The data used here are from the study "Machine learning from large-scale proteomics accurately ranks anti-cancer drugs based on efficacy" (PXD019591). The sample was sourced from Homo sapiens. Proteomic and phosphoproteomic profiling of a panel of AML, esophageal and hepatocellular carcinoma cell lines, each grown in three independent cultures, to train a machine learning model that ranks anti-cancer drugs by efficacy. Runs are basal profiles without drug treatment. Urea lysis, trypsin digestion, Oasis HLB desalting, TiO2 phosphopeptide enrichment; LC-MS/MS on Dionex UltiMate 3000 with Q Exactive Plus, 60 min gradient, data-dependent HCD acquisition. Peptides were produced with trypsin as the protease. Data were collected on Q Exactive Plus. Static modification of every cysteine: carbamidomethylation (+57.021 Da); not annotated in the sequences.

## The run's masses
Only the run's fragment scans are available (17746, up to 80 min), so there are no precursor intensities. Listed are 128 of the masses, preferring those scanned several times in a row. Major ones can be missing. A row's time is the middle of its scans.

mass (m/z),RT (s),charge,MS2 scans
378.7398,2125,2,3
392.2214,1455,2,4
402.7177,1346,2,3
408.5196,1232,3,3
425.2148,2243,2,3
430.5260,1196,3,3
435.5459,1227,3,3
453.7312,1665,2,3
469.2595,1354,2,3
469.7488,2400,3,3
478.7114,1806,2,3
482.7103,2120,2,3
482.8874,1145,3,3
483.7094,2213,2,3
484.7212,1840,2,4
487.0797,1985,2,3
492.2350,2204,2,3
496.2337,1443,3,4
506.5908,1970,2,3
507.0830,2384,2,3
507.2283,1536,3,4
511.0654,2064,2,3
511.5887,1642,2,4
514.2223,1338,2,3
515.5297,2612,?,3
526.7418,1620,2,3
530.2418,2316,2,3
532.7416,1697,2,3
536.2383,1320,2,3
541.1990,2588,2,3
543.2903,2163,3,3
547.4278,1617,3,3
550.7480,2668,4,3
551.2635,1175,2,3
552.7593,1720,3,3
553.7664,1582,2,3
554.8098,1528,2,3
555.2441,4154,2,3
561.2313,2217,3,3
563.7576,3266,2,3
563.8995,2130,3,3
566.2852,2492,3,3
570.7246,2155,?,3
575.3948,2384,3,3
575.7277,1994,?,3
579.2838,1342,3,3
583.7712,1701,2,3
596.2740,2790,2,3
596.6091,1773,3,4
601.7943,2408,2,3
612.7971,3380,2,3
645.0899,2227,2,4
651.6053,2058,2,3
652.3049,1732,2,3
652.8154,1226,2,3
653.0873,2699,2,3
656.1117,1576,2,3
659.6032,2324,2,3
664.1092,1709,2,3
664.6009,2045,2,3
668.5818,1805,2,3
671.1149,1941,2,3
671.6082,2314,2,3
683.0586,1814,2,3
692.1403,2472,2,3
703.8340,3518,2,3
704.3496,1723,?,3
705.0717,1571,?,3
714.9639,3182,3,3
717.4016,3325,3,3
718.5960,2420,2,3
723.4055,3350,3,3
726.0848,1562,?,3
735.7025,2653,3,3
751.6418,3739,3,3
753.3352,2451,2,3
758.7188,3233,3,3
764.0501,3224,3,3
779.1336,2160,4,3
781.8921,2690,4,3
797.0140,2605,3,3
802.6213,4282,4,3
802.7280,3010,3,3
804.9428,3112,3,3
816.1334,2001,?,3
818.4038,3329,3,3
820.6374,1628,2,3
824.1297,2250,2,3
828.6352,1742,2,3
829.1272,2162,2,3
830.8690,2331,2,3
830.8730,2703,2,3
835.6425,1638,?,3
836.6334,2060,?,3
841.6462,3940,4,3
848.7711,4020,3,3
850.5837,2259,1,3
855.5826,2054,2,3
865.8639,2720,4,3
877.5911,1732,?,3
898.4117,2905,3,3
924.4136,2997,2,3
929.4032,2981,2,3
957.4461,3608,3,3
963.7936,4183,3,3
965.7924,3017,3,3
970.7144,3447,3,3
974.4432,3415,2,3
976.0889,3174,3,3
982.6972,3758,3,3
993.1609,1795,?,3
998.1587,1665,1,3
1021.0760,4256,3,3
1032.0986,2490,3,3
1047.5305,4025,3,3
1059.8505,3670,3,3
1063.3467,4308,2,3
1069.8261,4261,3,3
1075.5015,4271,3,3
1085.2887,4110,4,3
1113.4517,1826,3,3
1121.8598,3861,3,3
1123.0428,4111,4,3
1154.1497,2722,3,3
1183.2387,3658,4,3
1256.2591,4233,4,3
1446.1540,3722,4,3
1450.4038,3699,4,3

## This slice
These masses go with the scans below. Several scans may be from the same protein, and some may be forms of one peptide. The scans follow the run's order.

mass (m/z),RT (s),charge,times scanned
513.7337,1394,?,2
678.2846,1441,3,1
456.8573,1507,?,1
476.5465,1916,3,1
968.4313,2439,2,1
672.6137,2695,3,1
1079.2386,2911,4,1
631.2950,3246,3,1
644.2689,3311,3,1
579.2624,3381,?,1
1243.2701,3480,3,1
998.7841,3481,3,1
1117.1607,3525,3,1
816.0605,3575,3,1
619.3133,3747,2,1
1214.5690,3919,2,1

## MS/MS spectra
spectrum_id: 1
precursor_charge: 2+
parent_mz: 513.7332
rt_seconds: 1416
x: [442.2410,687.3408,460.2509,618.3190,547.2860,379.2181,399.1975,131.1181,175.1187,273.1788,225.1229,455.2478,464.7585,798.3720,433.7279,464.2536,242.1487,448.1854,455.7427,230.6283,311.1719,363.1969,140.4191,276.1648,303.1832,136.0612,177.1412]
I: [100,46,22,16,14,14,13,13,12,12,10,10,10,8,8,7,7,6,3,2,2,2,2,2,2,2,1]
Candidates, best first: {"LQS(ph)ASPSTR": 0.99}
Protein: Collagen alpha-1(XVII) chain (COL17A1, Q9UMD9)
Peak annotations:
- y1, 175.12
- b2-NH3, 225.12
- y4++, 230.63
- b2, 242.15
- y2, 276.16
- b3-H3PO4, 311.17
- y3, 363.20
- y4-H2O, 442.24
- y8-H2O++, 448.19
- y4, 460.25
- y5, 547.29
- y6, 618.32
- y7-H3PO4, 687.34

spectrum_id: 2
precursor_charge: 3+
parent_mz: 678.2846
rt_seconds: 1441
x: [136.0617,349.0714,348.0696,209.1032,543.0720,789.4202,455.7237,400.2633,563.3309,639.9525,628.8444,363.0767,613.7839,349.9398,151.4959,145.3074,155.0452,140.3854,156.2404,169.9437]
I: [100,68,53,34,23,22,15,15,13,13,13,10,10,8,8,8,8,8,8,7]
Candidates, best first: {"HAYEGSSSGNSS(ph)PEYPRK": 0.30, "HAYEGSS(ph)SGNSSPEYPRK": 0.05, "HAYEGSSS(ph)GNSSPEYPRK": 0.05, "HAYEGSSSGNS(ph)SPEYPRK": 0.05, "other": 0.55}
Protein: Collagen alpha-1(XVII) chain (COL17A1, Q9UMD9), if the peptide is right
Peak annotations, assuming the first:
- b2, 209.10
- y3, 400.26
- y4, 563.33
- y6, 789.42

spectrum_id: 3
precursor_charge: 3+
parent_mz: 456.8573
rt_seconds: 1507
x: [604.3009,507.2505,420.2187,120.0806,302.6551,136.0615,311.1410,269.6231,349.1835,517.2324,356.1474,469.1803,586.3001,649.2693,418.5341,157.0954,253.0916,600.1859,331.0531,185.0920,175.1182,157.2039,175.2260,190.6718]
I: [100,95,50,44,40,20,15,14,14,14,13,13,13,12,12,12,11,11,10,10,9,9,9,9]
Candidates, best first: {"FDHS(ph)PTPSASSR": 0.90, "FDHSPT(ph)PSASSR": 0.05}
Protein: Circadian locomoter output cycles protein kaput (CLOCK, O15516)
Peak annotations, assuming the first:
- imm. F, 120.08
- int PS-CO, 157.10
- y1, 175.12
- int PS, 185.09
- int DH, 253.09
- y6++, 302.66
- y3, 349.18
- y4, 420.22
- b4-H3PO4, 469.18
- y5, 507.25
- y6, 604.30

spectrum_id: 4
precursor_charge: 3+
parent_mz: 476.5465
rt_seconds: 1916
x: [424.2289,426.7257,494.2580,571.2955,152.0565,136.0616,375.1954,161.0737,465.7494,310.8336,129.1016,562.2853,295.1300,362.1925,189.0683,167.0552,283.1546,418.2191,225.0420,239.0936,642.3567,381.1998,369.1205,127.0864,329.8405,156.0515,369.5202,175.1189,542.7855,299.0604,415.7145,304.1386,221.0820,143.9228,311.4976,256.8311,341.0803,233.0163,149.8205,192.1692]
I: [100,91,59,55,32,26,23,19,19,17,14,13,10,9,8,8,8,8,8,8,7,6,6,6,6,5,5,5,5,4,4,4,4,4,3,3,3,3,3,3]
Candidates, best first: unknown

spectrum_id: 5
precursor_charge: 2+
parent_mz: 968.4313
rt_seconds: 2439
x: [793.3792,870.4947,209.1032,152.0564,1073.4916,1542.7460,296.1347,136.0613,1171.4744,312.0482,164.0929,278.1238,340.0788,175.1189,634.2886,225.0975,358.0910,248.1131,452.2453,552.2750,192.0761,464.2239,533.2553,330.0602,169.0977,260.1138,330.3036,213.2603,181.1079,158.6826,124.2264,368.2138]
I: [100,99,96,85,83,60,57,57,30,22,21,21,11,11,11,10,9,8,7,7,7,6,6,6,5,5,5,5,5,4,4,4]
Candidates, best first: {"AHSPASTLPNS(ph)PGSTFER": 0.90}
Protein: Collagen alpha-1(XVII) chain (COL17A1, Q9UMD9)
Peak annotations:
- int PA, 169.10
- y1, 175.12
- a2, 181.11
- b2, 209.10
- int HS, 225.10
- b3-H2O, 278.12
- b3, 296.13
- b5, 464.22
- y4, 552.28
- b7-H2O, 634.29
- y7, 793.38
- y10-H3PO4, 1073.49
- y10, 1171.47
- y15-H3PO4, 1542.75

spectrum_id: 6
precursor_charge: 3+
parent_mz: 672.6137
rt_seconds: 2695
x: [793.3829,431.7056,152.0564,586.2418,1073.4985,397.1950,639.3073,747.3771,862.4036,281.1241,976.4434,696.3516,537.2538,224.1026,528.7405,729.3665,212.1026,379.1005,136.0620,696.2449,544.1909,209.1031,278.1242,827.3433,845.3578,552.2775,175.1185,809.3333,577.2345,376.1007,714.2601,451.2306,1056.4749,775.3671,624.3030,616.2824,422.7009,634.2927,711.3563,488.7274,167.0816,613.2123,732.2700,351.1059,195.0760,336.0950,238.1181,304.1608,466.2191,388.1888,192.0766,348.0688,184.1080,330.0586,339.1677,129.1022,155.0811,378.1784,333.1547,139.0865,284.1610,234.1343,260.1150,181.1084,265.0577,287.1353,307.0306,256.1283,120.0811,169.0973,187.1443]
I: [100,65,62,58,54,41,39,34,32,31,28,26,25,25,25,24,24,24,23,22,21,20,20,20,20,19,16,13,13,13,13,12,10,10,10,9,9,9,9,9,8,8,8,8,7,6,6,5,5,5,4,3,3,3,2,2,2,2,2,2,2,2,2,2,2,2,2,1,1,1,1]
Relative to scan 5, this peptide measures about 79.97 Da heavier. The peaks in common include scan 5's b2, y1, y4 and y7. Shifted by that mass: scan 5's b3 to 376.10, b5 to 544.19.
Candidates, best first: {"AHS(ph)PASTLPNS(ph)PGSTFER": 0.99}
Protein: Collagen alpha-1(XVII) chain (COL17A1, Q9UMD9)
Peak annotations:
- imm. F, 120.08
- int PG, 155.08
- int PA, 169.10
- y1, 175.12
- a2, 181.11
- int PN-CO, 184.11
- b2, 209.10
- int PN, 212.10
- int PAS-H2O, 238.12
- int PAS, 256.13
- int S(ph)P, 265.06
- b3-H3PO4, 278.12
- y2-NH3, 287.14
- y2, 304.16
- int S(ph)PA, 336.10
- b3, 376.10
- int PNS(ph), 379.10
- y7-H2O++, 388.19
- y7++, 397.20
- y8-H3PO4++, 431.71
- y3, 451.23
- y9-H3PO4++, 488.73
- y10-H3PO4++, 537.25
- b5, 544.19
- y4, 552.28
- y10-H2O++, 577.23
- y10++, 586.24
- b6-H2O, 613.21
- b7-H3PO4, 634.29
- y5, 639.31
- b7-H2O, 714.26
- b7, 732.27
- b8-H3PO4, 747.38
- y7-H2O, 775.37
- y7, 793.38
- b8-H2O, 827.34
- b8, 845.36
- y8-H3PO4, 862.40
- y9-H3PO4, 976.44
- y10-H3PO4, 1073.50

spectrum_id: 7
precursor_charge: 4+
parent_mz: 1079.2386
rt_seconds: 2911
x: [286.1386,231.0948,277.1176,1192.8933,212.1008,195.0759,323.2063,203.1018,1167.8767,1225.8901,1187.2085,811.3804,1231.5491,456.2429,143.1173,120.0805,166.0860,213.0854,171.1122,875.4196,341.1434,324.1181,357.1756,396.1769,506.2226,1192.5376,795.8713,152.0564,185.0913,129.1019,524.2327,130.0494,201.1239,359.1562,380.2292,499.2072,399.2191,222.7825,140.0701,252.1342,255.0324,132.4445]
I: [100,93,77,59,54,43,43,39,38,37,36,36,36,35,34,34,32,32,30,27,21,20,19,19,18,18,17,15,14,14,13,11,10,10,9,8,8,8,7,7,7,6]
Candidates, best first: {"AVDLGPPKPSDQETGEQVS(ph)SPSSHPALHTTTEDSAGVQTEF": 0.35, "other": 0.65}
Peak annotations:
- imm. F, 120.08
- a2, 143.12
- y1, 166.09
- b2, 171.11
- int GPP, 252.13
- y2-H2O, 277.12
- b3, 286.14
- int PPK, 323.21
- int QET-H2O, 341.14
- int EQV, 357.18
- int QET, 359.16
- int GPPK, 380.23
- y3, 396.18
- b4, 399.22
- b5, 456.24
- y4-H2O, 506.22
- y4, 524.23
- b16++, 811.38
- b17++, 875.42

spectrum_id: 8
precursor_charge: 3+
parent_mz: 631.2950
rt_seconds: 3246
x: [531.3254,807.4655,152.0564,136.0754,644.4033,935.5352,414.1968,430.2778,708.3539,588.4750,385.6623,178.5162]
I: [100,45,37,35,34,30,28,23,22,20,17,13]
Candidates, best first: {"RAS(ph)GEM(ox)ASAQYITAALR": 0.45, "RASGEM(ox)AS(ph)AQYITAALR": 0.45}
Protein: Ubiquitin carboxyl-terminal hydrolase 14 (USP14, P54578)
Peak annotations, assuming the first:
- imm. Y, 136.08
- y4, 430.28
- y5, 531.33
- y6, 644.40
- y7, 807.47
- y8, 935.54

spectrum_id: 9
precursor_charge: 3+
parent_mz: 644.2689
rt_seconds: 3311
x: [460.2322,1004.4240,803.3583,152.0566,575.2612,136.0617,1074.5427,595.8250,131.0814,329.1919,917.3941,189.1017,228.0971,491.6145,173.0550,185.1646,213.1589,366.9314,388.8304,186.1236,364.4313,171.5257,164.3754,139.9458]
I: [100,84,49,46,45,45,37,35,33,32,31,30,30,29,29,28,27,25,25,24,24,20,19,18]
Candidates, best first: {"S(ph)ASFFAVHSNPMDMPGR": 0.50, "SAS(ph)FFAVHSNPMDMPGR": 0.40}
Protein: Folliculin-interacting protein 1 (FNIP1, Q8TF40)
Peak annotations, assuming the first:
- b3-H3PO4, 228.10
- y3, 329.19
- y4, 460.23
- y5, 575.26
- y7, 803.36
- y8, 917.39
- y9, 1004.42

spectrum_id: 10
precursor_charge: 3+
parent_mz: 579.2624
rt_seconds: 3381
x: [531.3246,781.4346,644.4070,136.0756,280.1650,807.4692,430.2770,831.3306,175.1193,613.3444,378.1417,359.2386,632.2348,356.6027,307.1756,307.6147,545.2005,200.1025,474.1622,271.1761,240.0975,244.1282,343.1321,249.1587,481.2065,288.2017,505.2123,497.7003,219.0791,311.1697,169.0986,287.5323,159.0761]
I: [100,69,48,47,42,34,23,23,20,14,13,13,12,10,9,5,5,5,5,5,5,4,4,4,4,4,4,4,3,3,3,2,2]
Candidates, best first: {"ASGEM(ox)AS(ph)AQYITAALR": 0.55, "AS(ph)GEM(ox)ASAQYITAALR": 0.45}
Protein: Ubiquitin carboxyl-terminal hydrolase 14 (USP14, P54578)
Peak annotations, assuming the first:
- imm. Y, 136.08
- b2, 159.08
- y1, 175.12
- int AQ, 200.10
- int M(ox)A, 219.08
- int TAA, 244.13
- y2-NH3, 271.18
- y2, 288.20
- y3, 359.24
- y4, 430.28
- b5-H2O, 474.16
- y5, 531.32
- b6-H2O, 545.20
- b7-H3PO4, 632.23
- y6, 644.41
- y7, 807.47
- b9-H3PO4, 831.33

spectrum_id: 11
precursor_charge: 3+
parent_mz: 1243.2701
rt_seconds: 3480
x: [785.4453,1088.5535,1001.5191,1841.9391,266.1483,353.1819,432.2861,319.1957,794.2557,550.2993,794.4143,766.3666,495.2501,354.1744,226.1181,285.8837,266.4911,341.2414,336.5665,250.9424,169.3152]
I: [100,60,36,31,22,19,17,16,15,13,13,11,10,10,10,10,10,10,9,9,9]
Candidates, best first: {"LVSPPASAAASSPSSSPS(ph)PQPVSELDLSSEPQQLTAK": 0.15, "LVSPPASAAASSPSSS(ph)PSPQPVSELDLSSEPQQLTAK": 0.15, "LVSPPASAAASS(ph)PSSSPSPQPVSELDLSSEPQQLTAK": 0.10, "LVS(ph)PPASAAASSPSSSPSPQPVSELDLSSEPQQLTAK": 0.05, "other": 0.55}
Protein: Isoform 2 of Protein LSM14 homolog B (LSM14B, Q9BX40-2) (or a close relative), if the peptide is right
Peak annotations, assuming the first:
- int PQ, 226.12
- int PPA, 266.15
- y3, 319.20
- int SPPA, 353.18
- int PQQ, 354.17
- int PPASAA, 495.25
- y7, 785.45
- y9, 1001.52
- y10, 1088.55
- y17, 1841.94

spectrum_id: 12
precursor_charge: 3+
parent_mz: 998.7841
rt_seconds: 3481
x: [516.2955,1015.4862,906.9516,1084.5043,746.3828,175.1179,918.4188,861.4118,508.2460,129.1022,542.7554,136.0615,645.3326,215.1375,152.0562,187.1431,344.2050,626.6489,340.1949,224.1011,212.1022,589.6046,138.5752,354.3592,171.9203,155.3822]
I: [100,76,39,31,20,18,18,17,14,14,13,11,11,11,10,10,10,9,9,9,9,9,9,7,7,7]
Candidates, best first: {"TLNAEGTDALGPNVDGTSVS(ph)PGDTEPMIR": 0.90}
Protein: Cytospin-B (SPECC1, Q5M775)
Peak annotations:
- y1, 175.12
- a2, 187.14
- int PN, 212.10
- b2, 215.14
- y9++, 508.25
- y4, 516.30
- y10-H3PO4++, 542.76
- y5, 645.33
- y6, 746.38
- y7, 861.41
- y8, 918.42
- y9, 1015.49
- y10-H3PO4, 1084.50

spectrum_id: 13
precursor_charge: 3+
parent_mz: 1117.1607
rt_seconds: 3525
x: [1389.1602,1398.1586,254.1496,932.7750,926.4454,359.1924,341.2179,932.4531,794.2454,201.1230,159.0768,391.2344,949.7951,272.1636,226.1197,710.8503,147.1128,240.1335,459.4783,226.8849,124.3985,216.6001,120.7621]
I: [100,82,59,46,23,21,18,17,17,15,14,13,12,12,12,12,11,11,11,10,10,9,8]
Candidates, best first: unassigned

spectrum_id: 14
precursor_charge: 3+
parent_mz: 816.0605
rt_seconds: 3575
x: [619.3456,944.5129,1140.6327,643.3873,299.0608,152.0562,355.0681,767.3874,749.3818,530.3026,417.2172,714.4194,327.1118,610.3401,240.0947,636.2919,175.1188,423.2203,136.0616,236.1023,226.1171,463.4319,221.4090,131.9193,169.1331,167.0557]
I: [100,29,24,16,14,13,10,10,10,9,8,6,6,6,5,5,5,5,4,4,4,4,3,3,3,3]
Candidates, best first: {"LSES(ph)PASLPSCPPVETALINQR": 0.50, "LSESPAS(ph)LPSCPPVETALINQR": 0.20, "LS(ph)ESPASLPSCPPVETALINQR": 0.10, "LSESPASLPS(ph)CPPVETALINQR": 0.05}
Protein: Isoform 2 of Autophagy-related protein 2 homolog A (ATG2A, Q2TAZ0-3) (or a close relative)
Peak annotations, assuming the first:
- y1, 175.12
- y3, 417.22
- int PPVE, 423.22
- y4, 530.30
- y11-H2O++, 610.34
- y11++, 619.35
- y5, 643.39
- y6, 714.42
- b8-H3PO4, 767.39
- y8, 944.51
- y10, 1140.63

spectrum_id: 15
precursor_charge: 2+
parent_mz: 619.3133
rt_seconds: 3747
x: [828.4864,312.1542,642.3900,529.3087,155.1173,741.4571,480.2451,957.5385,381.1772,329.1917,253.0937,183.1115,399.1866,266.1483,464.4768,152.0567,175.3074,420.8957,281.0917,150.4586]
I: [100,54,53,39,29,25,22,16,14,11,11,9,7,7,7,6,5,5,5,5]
Candidates, best first: {"S(ph)LESVLSLGPR": 0.90}
Peak annotations:
- b2-H3PO4, 183.11
- a2, 253.09
- b2, 281.09
- b3-H3PO4, 312.15
- y3, 329.19
- b4-H3PO4, 399.19
- y5, 529.31
- y6, 642.39
- y7, 741.46
- y8, 828.49
- y9, 957.54

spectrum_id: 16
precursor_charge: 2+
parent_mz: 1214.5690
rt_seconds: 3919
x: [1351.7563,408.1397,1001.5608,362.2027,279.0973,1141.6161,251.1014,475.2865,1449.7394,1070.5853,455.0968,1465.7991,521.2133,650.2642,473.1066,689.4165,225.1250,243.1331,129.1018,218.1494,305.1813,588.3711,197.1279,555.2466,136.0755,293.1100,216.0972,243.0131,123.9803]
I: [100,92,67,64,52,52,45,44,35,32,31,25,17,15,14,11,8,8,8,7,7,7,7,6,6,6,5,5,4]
Candidates, best first: {"DYEIESQNPLAS(ph)PTNTLLGSAK": 0.99}
Protein: FMR1-interacting protein NUFIP2 (NUFIP2, Q7Z417)
Peak annotations:
- y1-H2O, 129.10
- imm. Y, 136.08
- int SQ, 216.10
- y2, 218.15
- int EI-H2O, 225.13
- int EI, 243.13
- a2, 251.10
- b2, 279.10
- int YE, 293.11
- y3, 305.18
- y4, 362.20
- b3, 408.14
- y5, 475.29
- y6, 588.37
- b5, 650.26
- y7, 689.42
- y10, 1001.56
- y11-H3PO4, 1070.59
- y12-H3PO4, 1141.62
- y14-H3PO4, 1351.76
- y14, 1449.74
- y15-H3PO4, 1465.80

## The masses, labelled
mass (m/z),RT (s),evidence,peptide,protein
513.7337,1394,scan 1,LQS(ph)ASPSTR,COL17A1
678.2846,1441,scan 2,HAYEGSSSGNSS(ph)PEYPRK (only a guess),"COL17A1, if the peptide is right"
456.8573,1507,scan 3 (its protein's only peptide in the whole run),FDHS(ph)PTPSASSR (site uncertain),CLOCK (rests on one peptide)
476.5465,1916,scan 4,unassigned,-
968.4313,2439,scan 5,AHSPASTLPNS(ph)PGSTFER,COL17A1
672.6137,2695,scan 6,AHS(ph)PASTLPNS(ph)PGSTFER,COL17A1
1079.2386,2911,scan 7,AVDLGPPKPSDQETGEQVS(ph)SPSSHPALHTTTEDSAGVQTEF (only a guess),-
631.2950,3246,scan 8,RAS(ph)GEM(ox)ASAQYITAALR (site uncertain),USP14
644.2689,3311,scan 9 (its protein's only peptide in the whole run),S(ph)ASFFAVHSNPMDMPGR (site uncertain),FNIP1 (rests on one peptide)
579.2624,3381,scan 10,ASGEM(ox)AS(ph)AQYITAALR (site uncertain),USP14
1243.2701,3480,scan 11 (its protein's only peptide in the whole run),LVSPPASAAASSPSSSPS(ph)PQPVSELDLSSEPQQLTAK (only a guess),"LSM14B (or a close relative), if the peptide is right (rests on one peptide)"
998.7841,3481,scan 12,TLNAEGTDALGPNVDGTSVS(ph)PGDTEPMIR,SPECC1
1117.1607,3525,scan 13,unassigned,-
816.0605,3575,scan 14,LSES(ph)PASLPSCPPVETALINQR (site uncertain),ATG2A (or a close relative)
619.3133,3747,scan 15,S(ph)LESVLSLGPR,-
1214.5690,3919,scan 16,DYEIESQNPLAS(ph)PTNTLLGSAK,NUFIP2

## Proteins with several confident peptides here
- Scans 1, 5 and 6: 2 peptides of Collagen alpha-1(XVII) chain (COL17A1, Q9UMD9). These scans cover residues 83-100 and 146-154 of its 1497 residues. Scan 2 may belong here too.
- Scans 8 and 10: 2 peptides of Ubiquitin carboxyl-terminal hydrolase 14 (USP14, P54578). These scans cover residues 141-157 of its 494 residues.